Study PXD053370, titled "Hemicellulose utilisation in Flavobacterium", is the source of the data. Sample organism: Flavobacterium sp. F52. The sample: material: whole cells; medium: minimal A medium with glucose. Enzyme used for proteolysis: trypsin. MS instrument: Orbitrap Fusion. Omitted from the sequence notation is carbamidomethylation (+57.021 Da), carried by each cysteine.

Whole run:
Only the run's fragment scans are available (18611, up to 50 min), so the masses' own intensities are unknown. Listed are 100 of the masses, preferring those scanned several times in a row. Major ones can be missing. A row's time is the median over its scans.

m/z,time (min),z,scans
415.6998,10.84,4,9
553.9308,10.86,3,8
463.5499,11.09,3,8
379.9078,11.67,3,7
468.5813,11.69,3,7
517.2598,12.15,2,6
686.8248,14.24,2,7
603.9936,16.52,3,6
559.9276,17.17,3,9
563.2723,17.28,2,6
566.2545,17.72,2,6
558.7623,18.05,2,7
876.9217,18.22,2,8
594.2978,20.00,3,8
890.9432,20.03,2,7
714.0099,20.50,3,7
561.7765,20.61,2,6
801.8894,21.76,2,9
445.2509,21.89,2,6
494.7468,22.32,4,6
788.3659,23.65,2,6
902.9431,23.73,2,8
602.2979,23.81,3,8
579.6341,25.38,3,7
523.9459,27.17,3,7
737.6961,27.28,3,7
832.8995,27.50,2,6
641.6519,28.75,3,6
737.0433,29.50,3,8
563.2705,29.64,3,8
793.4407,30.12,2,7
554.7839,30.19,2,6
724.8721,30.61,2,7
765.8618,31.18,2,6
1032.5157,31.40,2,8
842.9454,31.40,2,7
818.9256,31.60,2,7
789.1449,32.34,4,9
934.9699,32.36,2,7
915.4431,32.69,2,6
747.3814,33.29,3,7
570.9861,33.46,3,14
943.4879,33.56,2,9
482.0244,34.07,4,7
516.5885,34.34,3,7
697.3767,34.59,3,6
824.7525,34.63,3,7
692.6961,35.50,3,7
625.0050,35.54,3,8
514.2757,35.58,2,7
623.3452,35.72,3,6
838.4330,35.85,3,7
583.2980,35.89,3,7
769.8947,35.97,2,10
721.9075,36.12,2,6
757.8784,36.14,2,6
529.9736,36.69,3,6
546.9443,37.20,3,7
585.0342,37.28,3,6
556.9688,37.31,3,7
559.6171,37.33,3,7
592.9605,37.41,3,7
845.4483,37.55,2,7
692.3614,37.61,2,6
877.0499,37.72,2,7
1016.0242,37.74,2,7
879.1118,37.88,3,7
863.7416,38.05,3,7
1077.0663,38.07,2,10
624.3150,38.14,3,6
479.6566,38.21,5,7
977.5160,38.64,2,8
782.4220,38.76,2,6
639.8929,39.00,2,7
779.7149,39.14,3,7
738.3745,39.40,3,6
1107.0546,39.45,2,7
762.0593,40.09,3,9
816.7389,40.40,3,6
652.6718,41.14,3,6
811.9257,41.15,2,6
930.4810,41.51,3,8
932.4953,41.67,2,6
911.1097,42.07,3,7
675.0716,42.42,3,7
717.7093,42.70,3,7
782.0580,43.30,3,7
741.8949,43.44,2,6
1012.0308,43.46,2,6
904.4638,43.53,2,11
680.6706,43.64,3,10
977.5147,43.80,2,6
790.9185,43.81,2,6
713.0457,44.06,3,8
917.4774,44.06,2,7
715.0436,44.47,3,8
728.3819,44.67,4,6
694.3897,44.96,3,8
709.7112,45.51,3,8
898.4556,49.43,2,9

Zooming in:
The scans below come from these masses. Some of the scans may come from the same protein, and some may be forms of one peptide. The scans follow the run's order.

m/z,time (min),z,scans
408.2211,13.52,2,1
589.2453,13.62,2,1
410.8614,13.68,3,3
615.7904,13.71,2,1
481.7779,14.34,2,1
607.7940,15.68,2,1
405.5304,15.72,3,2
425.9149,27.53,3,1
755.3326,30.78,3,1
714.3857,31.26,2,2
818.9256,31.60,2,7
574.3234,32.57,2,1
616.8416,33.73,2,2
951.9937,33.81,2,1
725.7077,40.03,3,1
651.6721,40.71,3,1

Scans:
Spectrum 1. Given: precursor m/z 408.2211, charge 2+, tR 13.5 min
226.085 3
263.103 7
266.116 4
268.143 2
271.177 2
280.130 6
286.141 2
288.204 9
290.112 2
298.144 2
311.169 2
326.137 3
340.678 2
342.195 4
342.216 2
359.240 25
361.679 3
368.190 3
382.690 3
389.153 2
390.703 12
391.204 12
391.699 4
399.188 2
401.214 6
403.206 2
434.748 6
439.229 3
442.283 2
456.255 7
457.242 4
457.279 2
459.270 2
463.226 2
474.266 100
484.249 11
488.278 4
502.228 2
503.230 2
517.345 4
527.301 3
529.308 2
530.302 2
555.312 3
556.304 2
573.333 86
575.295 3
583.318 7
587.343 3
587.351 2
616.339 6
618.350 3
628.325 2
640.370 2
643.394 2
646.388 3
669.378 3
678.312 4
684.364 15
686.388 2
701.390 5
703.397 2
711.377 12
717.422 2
Assignments: 226.085 b(2)-NH3; 271.177 y(2)-NH3; 286.141 internal VDA; 288.204 y(2); 342.195 y(6)-H2O^2; 342.216 y(3)-NH3; 359.240 y(3); 456.255 y(4)-H2O; 457.242 y(4)-NH3; 474.266 y(4); 556.304 y(5)-NH3; 573.333 y(5); 684.364 y(6)-NH3; 701.390 y(6)
Top candidate: NQVDAIR (moderate); or NQVDALR (very weak)

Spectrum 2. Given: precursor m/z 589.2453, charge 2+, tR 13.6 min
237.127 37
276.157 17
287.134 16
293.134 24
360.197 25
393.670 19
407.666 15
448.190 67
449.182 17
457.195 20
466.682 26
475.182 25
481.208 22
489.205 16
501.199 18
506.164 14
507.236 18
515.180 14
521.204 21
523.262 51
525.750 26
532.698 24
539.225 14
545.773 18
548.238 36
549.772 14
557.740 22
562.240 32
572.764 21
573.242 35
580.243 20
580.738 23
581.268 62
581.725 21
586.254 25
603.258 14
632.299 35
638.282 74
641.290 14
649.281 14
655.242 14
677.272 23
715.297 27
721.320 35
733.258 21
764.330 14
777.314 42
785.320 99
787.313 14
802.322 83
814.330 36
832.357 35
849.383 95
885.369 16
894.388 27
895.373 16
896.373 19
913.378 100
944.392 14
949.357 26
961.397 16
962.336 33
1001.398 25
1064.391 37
Assignments: 237.127 a(2); 360.197 y(3); 448.190 y(7)-H2O^2; 457.195 y(7)^2; 523.262 y(4); 580.243 parent-H2O^2; 580.738 parent-NH3^2; 638.282 y(5); 655.242 b(5); 721.320 y(6)-CH4SO; 785.320 y(6); 849.383 y(7)-CH4SO; 895.373 y(7)-H2O; 896.373 y(7)-NH3; 913.378 y(7)
Top candidate: TYQM(+15.99)DYANR (strong)
Likely co-fragmented peptide: SMFHDDNDAK, 2+, precursor 590.24. Ions: 562.240 y(5); 677.272 y(6); 733.258 b(6); 814.330 y(7); 961.397 y(8)

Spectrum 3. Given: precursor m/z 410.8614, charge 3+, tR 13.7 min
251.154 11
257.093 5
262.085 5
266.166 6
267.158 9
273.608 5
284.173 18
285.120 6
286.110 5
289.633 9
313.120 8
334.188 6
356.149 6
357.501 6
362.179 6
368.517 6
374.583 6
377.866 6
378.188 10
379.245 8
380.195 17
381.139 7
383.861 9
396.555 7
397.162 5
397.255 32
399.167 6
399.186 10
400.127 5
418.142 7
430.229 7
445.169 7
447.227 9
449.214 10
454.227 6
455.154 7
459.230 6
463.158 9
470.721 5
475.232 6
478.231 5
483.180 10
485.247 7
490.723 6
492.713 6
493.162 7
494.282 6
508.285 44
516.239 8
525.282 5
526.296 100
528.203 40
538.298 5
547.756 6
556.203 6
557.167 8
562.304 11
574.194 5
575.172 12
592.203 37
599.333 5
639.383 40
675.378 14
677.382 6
Assignments: 262.085 b(2); 284.173 y(2); 285.120 b(3)-CH4SO; 362.179 internal EIH-H2O; 379.245 y(3)-H2O; 380.195 internal EIH; 397.255 y(3); 445.169 internal NSNE; 463.158 b(4); 485.247 y(8)^2; 508.285 y(4)-H2O; 526.296 y(4); 528.203 b(5)-CH4SO; 574.194 b(5)-H2O; 575.172 b(5)-NH3; 592.203 b(5); 639.383 y(5)
Top candidate: M(+15.99)NSNEIEIHK (very strong)

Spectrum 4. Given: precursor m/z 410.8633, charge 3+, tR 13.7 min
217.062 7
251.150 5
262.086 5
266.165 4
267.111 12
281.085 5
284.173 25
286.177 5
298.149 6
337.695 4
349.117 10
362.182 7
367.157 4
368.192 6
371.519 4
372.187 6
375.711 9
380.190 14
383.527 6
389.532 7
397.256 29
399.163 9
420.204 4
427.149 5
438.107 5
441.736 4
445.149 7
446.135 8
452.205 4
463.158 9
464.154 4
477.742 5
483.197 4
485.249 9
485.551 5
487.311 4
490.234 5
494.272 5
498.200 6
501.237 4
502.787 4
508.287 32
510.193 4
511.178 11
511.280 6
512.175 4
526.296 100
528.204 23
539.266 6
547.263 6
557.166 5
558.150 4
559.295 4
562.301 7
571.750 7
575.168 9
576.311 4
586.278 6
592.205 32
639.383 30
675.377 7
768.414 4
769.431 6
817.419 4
The same precursor as scan 3 and at about the same time. The peaks in common include scan 3's b(2), b(4), b(5), y(2), y(3), y(4), y(5) and y(8)^2.
Assignments: 251.150 internal IH; 262.086 b(2); 284.173 y(2); 349.117 b(3); 362.182 internal EIH-H2O; 375.711 y(6)-H2O^2; 380.190 internal EIH; 389.532 parent-CH4SO^3; 397.256 y(3); 399.163 b(4)-CH4SO; 441.736 y(7)^2; 445.149 b(4)-H2O; 446.135 b(4)-NH3; 463.158 b(4); 485.249 y(8)^2; 508.287 y(4)-H2O; 526.296 y(4); 528.204 b(5)-CH4SO; 575.168 b(5)-NH3; 592.205 b(5); 639.383 y(5); 768.414 y(6)
Top candidate: M(+15.99)NSNEIEIHK (very strong)

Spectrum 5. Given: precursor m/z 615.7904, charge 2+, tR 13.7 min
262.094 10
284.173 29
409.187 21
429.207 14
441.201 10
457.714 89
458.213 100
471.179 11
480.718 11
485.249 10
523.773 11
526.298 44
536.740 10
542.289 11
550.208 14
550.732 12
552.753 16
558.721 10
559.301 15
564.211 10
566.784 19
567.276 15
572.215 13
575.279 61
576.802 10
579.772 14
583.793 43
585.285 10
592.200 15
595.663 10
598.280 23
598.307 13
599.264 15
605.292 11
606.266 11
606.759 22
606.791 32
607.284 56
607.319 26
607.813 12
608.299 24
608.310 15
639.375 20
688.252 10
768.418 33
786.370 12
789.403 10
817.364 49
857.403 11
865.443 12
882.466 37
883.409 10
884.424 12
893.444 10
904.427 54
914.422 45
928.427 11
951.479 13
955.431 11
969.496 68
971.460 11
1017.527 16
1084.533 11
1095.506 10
Same neutral mass as scan 4, at another charge and at about the same time. Recurring here: that scan's b(5), y(2), y(4), y(5), y(6) and y(8)^2.
Assignments: 284.173 y(2); 485.249 y(8)^2; 526.298 y(4); 583.793 parent-CH4SO^2; 592.200 b(5); 606.791 parent-H2O^2; 607.284 parent-NH3^2; 639.375 y(5); 688.252 b(6)-NH3; 768.418 y(6); 865.443 y(7)-NH3; 882.466 y(7); 883.409 b(8)-CH4SO; 951.479 y(8)-H2O; 969.496 y(8)
Top candidate: M(+15.99)NSNEIEIHK (very strong)

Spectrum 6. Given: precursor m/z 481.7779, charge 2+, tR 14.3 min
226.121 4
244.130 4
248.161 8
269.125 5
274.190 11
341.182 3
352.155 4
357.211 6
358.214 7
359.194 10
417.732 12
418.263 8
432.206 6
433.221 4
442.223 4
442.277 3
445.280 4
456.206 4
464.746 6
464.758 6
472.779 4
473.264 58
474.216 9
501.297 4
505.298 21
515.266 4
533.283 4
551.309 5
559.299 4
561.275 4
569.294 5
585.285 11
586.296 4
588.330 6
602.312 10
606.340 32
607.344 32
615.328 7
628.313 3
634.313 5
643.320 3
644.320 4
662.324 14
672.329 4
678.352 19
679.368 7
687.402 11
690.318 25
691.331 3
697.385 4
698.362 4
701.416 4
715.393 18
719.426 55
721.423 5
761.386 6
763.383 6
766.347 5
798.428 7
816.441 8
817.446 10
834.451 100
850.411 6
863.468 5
Assignments: 226.121 b(2)-H2O; 244.130 b(2); 248.161 y(2); 357.211 b(3); 417.732 y(8)^2; 418.263 y(4); 472.779 parent-H2O^2; 473.264 parent-NH3^2; 505.298 y(5); 585.285 b(6)-NH3; 588.330 y(6)-H2O; 602.312 b(6); 606.340 y(6); 687.402 a(7); 697.385 b(7)-H2O; 698.362 b(7)-NH3; 701.416 y(7)-H2O; 715.393 b(7); 719.426 y(7); 798.428 b(8)-H2O; 816.441 b(8); 834.451 y(8)
Top candidate: KDITSGLTK (very strong)

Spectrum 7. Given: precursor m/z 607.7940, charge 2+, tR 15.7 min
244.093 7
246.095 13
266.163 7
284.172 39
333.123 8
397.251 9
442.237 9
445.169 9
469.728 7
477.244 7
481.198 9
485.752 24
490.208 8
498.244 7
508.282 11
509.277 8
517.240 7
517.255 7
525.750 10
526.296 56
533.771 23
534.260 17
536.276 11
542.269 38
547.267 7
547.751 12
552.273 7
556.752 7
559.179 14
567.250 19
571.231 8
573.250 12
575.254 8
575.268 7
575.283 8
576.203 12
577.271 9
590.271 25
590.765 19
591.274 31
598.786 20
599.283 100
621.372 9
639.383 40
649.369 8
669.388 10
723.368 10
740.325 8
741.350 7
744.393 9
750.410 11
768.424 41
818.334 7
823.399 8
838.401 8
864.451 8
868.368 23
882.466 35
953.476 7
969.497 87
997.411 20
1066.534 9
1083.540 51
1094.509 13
Compared with scan 3, this peptide measures about 15.99 Da lighter. Shared peaks include scan 3's y(2), y(3), y(4) and y(5). Shifted by that mass: that scan's b(2) to 246.095, b(5) to 576.203.
Assignments: 244.093 internal NE; 246.095 b(2); 266.163 y(2)-H2O; 284.172 y(2); 333.123 b(3); 397.251 y(3); 445.169 internal NSNE; 508.282 y(4)-H2O; 509.277 y(4)-NH3; 526.296 y(4); 542.269 y(9)^2; 559.179 b(5)-NH3; 576.203 b(5); 598.786 parent-H2O^2; 599.283 parent-NH3^2; 621.372 y(5)-H2O; 639.383 y(5); 750.410 y(6)-H2O; 768.424 y(6); 818.334 b(7); 864.451 y(7)-H2O; 882.466 y(7); 969.497 y(8); 1083.540 y(9)
Top candidate: MNSNEIEIHK (very strong)

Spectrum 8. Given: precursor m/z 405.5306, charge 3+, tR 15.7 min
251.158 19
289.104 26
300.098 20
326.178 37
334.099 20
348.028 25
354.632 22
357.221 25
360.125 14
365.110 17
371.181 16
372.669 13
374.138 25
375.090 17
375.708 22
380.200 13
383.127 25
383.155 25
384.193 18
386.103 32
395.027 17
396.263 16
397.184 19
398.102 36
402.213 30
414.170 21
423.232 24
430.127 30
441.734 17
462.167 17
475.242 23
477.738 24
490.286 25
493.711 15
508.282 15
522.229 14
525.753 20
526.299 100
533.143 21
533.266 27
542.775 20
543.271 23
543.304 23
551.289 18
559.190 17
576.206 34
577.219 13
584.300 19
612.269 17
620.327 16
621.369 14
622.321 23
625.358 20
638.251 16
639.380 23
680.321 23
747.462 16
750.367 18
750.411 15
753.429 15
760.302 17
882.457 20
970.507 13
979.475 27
Same neutral mass as scan 7, in a different charge state and at about the same time. Recurring here: that scan's b(5), y(4), y(5) and y(7).
Assignments: 375.708 y(6)-H2O^2; 441.734 y(7)^2; 508.282 y(4)-H2O; 526.299 y(4); 533.266 y(9)-H2O^2; 576.206 b(5); 621.369 y(5)-H2O; 639.380 y(5); 750.411 y(6)-H2O; 882.457 y(7)
Top candidate: MNSNEIEIHK (strong)

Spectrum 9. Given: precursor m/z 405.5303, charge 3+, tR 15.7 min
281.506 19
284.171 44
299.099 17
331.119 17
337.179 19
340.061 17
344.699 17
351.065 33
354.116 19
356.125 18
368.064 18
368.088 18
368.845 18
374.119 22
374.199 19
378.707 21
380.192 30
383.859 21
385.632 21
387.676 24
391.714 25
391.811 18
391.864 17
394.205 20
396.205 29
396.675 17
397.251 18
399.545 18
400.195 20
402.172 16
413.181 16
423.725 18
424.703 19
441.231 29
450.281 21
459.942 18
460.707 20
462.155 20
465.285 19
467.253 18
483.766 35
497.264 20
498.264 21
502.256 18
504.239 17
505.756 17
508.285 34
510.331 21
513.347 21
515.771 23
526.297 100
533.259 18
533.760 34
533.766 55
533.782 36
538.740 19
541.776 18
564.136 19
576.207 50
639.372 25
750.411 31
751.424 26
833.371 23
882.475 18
The same precursor as scan 8 and at about the same time. Shared peaks include scan 8's b(5), y(4), y(5) and y(7).
Assignments: 284.171 y(2); 380.192 internal EIH; 397.251 y(3); 508.285 y(4)-H2O; 526.297 y(4); 533.760 y(9)-NH3^2; 576.207 b(5); 639.372 y(5); 750.411 y(6)-H2O; 882.475 y(7)
Top candidate: MNSNEIEIHK (very strong)

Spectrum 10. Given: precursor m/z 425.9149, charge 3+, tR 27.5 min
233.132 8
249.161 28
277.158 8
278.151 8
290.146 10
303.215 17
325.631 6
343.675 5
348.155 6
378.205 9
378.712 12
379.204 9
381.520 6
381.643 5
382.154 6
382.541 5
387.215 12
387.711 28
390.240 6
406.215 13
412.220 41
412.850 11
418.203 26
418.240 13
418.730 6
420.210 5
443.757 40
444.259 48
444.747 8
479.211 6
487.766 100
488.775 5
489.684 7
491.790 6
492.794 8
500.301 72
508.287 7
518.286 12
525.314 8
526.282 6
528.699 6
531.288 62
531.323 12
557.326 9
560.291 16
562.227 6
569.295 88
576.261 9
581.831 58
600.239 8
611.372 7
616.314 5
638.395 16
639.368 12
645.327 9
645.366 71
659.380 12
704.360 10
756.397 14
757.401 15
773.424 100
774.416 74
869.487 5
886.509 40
Assignments: 249.161 a(2); 277.158 b(2); 303.215 y(2); 387.215 y(6)^2; 390.240 b(3); 418.240 y(3); 443.757 y(7)^2; 491.790 y(8)-NH3^2; 500.301 y(8)^2; 531.323 y(4); 581.831 y(9)^2; 645.366 y(5); 756.397 y(6)-NH3; 773.424 y(6); 869.487 y(7)-NH3; 886.509 y(7)
Top candidate: LYIIQNIDRK (strong)

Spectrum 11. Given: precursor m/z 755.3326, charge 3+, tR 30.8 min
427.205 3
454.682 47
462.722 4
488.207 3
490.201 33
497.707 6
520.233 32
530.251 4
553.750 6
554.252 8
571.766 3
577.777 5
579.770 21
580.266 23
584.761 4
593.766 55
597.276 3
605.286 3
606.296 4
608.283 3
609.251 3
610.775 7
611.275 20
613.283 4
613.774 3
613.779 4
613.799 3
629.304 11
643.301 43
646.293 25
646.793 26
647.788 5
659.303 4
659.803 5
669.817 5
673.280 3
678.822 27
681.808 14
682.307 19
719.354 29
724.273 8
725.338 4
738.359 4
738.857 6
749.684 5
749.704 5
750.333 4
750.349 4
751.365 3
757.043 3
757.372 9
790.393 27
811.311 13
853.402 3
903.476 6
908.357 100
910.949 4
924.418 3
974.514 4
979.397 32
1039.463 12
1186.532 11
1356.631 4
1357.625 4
Assignments: 427.205 b(9)^2; 454.682 y(8)^2; 462.722 b(10)^2; 490.201 y(9)^2; 520.233 b(11)^2; 584.761 b(12)-H2O^2; 593.766 b(12)^2; 597.276 b(6); 609.251 y(5); 643.301 b(13)^2; 669.817 b(14)-H2O^2; 678.822 b(14)^2; 724.273 y(6); 725.338 b(7); 811.311 y(7); 853.402 b(9); 908.357 y(8); 979.397 y(9); 1039.463 b(11); 1186.532 b(12); 1356.631 b(14); 1357.625 b(14) 13C
Top candidate: MAVSHAQAGADFVAPSDMMDGR (very strong)

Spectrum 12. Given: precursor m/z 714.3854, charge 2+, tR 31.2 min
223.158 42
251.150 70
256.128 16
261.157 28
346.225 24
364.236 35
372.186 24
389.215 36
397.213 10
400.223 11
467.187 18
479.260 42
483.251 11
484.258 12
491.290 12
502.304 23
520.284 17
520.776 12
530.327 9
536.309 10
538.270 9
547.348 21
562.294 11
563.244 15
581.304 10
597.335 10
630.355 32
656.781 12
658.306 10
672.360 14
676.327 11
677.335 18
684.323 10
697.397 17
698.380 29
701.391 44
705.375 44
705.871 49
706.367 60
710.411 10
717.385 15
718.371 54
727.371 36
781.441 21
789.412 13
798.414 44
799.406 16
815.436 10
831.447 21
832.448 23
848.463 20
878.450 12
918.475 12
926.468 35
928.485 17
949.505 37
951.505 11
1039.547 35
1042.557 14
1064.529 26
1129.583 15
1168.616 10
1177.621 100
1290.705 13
Assignments: 223.158 a(2); 251.150 b(2); 261.157 y(2); 346.225 b(3)-H2O; 364.236 b(3); 372.186 y(3)-NH3; 389.215 y(3); 479.260 b(4); 502.304 y(4); 520.284 b(9)^2; 562.294 b(5)-H2O; 630.355 y(5); 701.391 y(6); 705.375 parent-H2O^2; 705.871 parent-NH3^2; 706.367 parent-NH3^2 13C; 727.371 b(6); 798.414 b(7); 831.447 y(7)-NH3; 848.463 y(7); 926.468 b(8); 949.505 y(8); 1039.547 b(9); 1064.529 y(9); 1177.621 y(10); 1290.705 y(11)
Top candidate: HILDTFAQLQNK (very strong)

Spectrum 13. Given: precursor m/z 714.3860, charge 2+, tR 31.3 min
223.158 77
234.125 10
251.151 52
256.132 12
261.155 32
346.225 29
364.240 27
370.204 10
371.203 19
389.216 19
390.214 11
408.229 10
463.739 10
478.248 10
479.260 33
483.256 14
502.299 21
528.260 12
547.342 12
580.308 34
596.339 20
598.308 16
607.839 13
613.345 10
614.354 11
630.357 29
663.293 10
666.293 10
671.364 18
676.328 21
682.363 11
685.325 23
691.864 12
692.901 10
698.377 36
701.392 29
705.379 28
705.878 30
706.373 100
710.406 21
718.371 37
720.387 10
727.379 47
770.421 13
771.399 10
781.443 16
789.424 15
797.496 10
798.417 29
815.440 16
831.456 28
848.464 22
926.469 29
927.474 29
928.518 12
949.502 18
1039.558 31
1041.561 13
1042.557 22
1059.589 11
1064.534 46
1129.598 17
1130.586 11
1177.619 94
The same precursor as scan 12 and at about the same time. Shared peaks include scan 12's y(3), y(4), y(5), y(6), y(7), y(8), y(9) and y(10).
Assignments: 223.158 a(2); 251.151 b(2); 261.155 y(2); 346.225 b(3)-H2O; 364.240 b(3); 371.203 y(3)-H2O; 389.216 y(3); 463.739 b(8)^2; 479.260 b(4); 502.299 y(4); 580.308 b(5); 630.357 y(5); 701.392 y(6); 705.379 parent-H2O^2; 705.878 parent-NH3^2; 727.379 b(6); 770.421 a(7); 798.417 b(7); 848.464 y(7); 926.469 b(8); 927.474 b(8) 13C; 949.502 y(8); 1039.558 b(9); 1064.534 y(9); 1177.619 y(10)
Top candidate: HILDTFAQLQNK (very strong)

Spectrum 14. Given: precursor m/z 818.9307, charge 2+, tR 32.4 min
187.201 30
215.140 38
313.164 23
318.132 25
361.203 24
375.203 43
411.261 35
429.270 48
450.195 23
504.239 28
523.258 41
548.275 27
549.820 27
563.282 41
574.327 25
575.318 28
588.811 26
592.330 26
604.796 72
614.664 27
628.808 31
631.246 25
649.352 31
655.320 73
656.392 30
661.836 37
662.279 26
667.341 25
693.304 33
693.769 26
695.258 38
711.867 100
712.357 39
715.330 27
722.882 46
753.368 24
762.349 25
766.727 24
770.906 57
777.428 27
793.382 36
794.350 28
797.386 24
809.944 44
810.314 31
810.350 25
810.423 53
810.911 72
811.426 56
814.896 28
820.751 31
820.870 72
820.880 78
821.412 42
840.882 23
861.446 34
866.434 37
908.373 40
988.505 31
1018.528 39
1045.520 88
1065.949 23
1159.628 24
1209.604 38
Assignments: 215.140 b(2); 375.203 y(3); 411.261 b(4)-H2O; 429.270 b(4); 450.195 internal TYGQ; 523.258 y(10)^2; 574.327 b(5)-H2O; 592.330 b(5); 604.796 y(11)^2; 649.352 b(6); 655.320 y(12)^2; 711.867 y(13)^2; 777.428 b(7); 810.423 parent-NH3^2; 988.505 y(9); 1045.520 y(10)
Top candidate: TILTYGQGESLVAER (very strong)

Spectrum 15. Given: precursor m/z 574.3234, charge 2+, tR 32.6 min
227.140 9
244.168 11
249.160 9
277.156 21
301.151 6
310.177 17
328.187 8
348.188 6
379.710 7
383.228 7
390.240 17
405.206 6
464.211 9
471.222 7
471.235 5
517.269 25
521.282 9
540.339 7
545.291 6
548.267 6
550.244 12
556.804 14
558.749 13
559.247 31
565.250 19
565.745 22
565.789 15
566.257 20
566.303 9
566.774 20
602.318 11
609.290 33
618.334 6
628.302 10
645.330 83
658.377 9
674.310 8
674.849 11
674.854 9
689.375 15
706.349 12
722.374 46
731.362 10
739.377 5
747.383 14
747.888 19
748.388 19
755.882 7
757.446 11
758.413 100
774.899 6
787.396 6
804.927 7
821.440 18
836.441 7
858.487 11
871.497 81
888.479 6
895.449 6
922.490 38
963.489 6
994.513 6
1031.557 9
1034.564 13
Compared with scan 10, this peptide measures about 128.09 Da lighter. The peaks in common include scan 10's b(2) and b(3). Shifted by that mass, divided by the ion's charge: that scan's y(5) to 517.269 (y(4) here), y(6) to 645.330 (y(5) here), y(7) to 758.413 (y(6) here), y(7)^2 to 379.710 (y(6)^2 here).
Assignments: 249.160 a(2); 277.156 b(2); 379.710 y(6)^2; 390.240 b(3); 471.222 internal QNID; 517.269 y(4); 628.302 y(5)-NH3; 645.330 y(5); 758.413 y(6); 871.497 y(7); 1034.564 y(8)
Top candidate: LYIIQNIDR (very strong)

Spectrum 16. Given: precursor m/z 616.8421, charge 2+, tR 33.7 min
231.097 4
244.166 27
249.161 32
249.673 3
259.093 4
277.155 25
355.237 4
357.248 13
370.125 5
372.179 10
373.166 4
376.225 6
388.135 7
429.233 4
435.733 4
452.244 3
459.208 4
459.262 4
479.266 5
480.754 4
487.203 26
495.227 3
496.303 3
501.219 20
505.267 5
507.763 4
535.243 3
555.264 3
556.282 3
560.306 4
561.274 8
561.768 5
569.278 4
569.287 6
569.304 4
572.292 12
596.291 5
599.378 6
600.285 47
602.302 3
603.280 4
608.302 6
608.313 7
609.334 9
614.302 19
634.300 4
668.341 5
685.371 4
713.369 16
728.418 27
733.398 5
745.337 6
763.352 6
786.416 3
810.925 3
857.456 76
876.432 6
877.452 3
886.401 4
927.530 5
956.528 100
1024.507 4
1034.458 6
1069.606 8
Assignments: 231.097 internal EE-CO; 244.166 y(2); 249.161 a(2); 259.093 internal EE; 277.155 b(2); 357.248 y(3); 370.125 internal EEE-H2O; 372.179 internal EEI; 376.225 b(3); 388.135 internal EEE; 429.233 y(7)^2; 487.203 internal VEEE; 501.219 internal EEEI; 505.267 b(4); 599.378 y(5); 634.300 b(5); 728.418 y(6); 745.337 b(6)-H2O; 763.352 b(6); 857.456 y(7); 876.432 b(7); 956.528 y(8); 1069.606 y(9)
Top candidate: YLVEEEIIPK (very strong)

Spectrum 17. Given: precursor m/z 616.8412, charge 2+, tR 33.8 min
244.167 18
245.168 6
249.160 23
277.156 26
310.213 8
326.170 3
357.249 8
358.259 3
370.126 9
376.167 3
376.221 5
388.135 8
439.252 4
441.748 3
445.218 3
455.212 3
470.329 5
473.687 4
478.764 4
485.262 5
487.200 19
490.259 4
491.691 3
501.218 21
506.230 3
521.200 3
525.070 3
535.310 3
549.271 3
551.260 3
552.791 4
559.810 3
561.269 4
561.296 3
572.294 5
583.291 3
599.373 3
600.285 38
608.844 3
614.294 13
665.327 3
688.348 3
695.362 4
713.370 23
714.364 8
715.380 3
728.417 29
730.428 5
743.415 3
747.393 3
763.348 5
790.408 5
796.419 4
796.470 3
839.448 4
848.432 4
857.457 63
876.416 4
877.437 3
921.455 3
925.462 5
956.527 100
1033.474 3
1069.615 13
The same precursor as scan 16 and at about the same time. Recurring here: scan 16's b(6), y(2), y(3), y(5), y(6), y(7), y(8) and y(9).
Assignments: 244.167 y(2); 249.160 a(2); 277.156 b(2); 357.249 y(3); 370.126 internal EEE-H2O; 376.221 b(3); 388.135 internal EEE; 470.329 y(4); 478.764 y(8)^2; 485.262 internal EEII; 487.200 internal VEEE; 501.218 internal EEEI; 535.310 y(9)^2; 599.373 y(5); 728.417 y(6); 763.348 b(6); 839.448 y(7)-H2O; 857.457 y(7); 956.527 y(8); 1069.615 y(9)
Top candidate: YLVEEEIIPK (very strong)

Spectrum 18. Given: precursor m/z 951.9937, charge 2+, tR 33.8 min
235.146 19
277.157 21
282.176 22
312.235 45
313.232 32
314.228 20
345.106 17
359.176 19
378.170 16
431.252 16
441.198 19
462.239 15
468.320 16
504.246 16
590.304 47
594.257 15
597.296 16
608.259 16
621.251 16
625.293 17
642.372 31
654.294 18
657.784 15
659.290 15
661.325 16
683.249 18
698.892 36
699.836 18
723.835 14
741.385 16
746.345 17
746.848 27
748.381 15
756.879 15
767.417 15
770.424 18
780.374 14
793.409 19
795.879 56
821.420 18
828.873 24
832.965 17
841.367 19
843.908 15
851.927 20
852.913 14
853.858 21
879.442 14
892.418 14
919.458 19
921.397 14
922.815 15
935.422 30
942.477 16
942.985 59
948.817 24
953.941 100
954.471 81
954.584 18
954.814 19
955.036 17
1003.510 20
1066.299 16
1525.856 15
Assignments: nothing assigned
Top candidate: no confident match

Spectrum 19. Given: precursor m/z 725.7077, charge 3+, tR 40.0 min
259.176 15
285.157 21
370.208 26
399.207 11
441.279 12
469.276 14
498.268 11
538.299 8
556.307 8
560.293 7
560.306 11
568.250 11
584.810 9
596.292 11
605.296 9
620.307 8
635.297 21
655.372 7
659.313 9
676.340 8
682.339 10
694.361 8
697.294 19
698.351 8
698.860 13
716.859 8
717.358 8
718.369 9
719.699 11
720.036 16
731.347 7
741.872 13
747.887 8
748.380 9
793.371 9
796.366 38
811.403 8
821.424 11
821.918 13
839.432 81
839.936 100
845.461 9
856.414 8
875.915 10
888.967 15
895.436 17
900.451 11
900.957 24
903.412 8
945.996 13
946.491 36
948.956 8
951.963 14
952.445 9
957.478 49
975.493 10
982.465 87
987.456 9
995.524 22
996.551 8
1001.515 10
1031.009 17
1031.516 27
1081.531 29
Assignments: 285.157 b(3); 399.207 b(4); 498.268 b(5); 682.339 y(12)-NH3^2; 719.699 parent-H2O^3; 720.036 parent-NH3^3; 811.403 y(7); 839.432 y(15)^2; 839.936 y(15)^2 13C; 888.967 y(16)^2; 945.996 y(17)^2; 995.524 y(18)^2
Top candidate: NAVNVPVTVFHVSGEYAMIK (strong)
Likely co-fragmented peptide: LGAQVSVVEFMDR, 2+, precursor 725.87. Ions: 370.208 b(4); 469.276 b(5); 556.307 b(6); 697.294 y(5); 796.366 y(6); 895.436 y(7); 982.465 y(8); 1081.531 y(9)

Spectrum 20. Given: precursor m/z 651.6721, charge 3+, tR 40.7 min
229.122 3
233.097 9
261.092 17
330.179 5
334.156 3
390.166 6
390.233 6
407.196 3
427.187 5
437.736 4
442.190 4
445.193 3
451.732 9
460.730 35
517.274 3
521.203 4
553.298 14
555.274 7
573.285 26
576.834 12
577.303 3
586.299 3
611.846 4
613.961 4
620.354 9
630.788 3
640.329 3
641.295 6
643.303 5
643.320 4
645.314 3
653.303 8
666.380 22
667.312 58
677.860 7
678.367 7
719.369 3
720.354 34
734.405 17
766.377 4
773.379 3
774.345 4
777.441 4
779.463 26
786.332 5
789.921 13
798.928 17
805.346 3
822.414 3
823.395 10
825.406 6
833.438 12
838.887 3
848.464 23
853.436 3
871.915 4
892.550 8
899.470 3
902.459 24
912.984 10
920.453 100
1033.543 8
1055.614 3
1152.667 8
Assignments: 334.156 y(5)^2; 390.166 y(3)-NH3; 407.196 y(3); 445.193 internal EN(+0.98)TV; 451.732 b(8)-H2O^2; 460.730 y(8)^2; 517.274 b(9)^2; 521.203 internal PYEM; 555.274 b(5)-H2O; 573.285 b(5); 643.303 internal PGVPYE; 667.312 y(5); 720.354 b(6); 766.377 y(6); 823.395 y(7); 833.438 b(7); 902.459 b(8)-H2O; 920.453 y(8); 1033.543 b(9)
Top candidate: KEN(+0.98)TVFISLPGVPYEMK (moderate)

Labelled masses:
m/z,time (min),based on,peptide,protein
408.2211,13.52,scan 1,NQVDAIR (I or L uncertain),DNA helicase RecQ (A0A444VVT6)
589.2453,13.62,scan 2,TYQM(+15.99)DYANR,hemB
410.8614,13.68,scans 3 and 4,M(+15.99)NSNEIEIHK,DNA helicase RecQ (A0A444VVT6)
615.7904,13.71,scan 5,M(+15.99)NSNEIEIHK,DNA helicase RecQ (A0A444VVT6)
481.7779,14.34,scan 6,KDITSGLTK,DNA helicase RecQ (A0A444VVT6)
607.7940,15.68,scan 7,MNSNEIEIHK,DNA helicase RecQ (A0A444VVT6)
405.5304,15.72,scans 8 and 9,MNSNEIEIHK,DNA helicase RecQ (A0A444VVT6)
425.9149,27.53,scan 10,LYIIQNIDRK,DNA helicase RecQ (A0A444VVT6)
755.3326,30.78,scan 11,MAVSHAQAGADFVAPSDMMDGR,hemB
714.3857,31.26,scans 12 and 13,HILDTFAQLQNK,CinA-like protein (A0ABY0LYP2)
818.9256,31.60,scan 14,TILTYGQGESLVAER,CinA-like protein (A0ABY0LYP2)
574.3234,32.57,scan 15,LYIIQNIDR,DNA helicase RecQ (A0A444VVT6)
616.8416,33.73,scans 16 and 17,YLVEEEIIPK,CinA-like protein (A0ABY0LYP2)
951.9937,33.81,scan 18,not assigned,-
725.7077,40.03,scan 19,NAVNVPVTVFHVSGEYAMIK,a variant or close relative of hemB
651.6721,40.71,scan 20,KEN(+0.98)TVFISLPGVPYEMK (uncertain),"CinA-like protein (A0ABY0LYP2), if the peptide is right"

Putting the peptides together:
- Scans 1, 3, 4, 5, 6, 7, 8, 9, 10 and 15: 5 peptides of DNA helicase RecQ (NU08_3019, A0A444VVT6, Flavobacterium anhuiense). These scans cover residues 1-10, 75-81, 107-115 and 632-641 of its 731 residues.
- Scans 2, 11 and 19: 3 peptides of Delta-aminolevulinic acid dehydratase (hemB, A0AAC9CZC7, Flavobacterium anhuiense) or of its close relatives.
- Scans 12, 13, 14, 16 and 17: 3 peptides of CinA-like protein (SAMN02927916_3012, A0ABY0LYP2, Flavobacterium anhuiense). These scans cover residues 48-59, 159-168 and 182-196 of its 417 residues. Scan 20 may belong here too.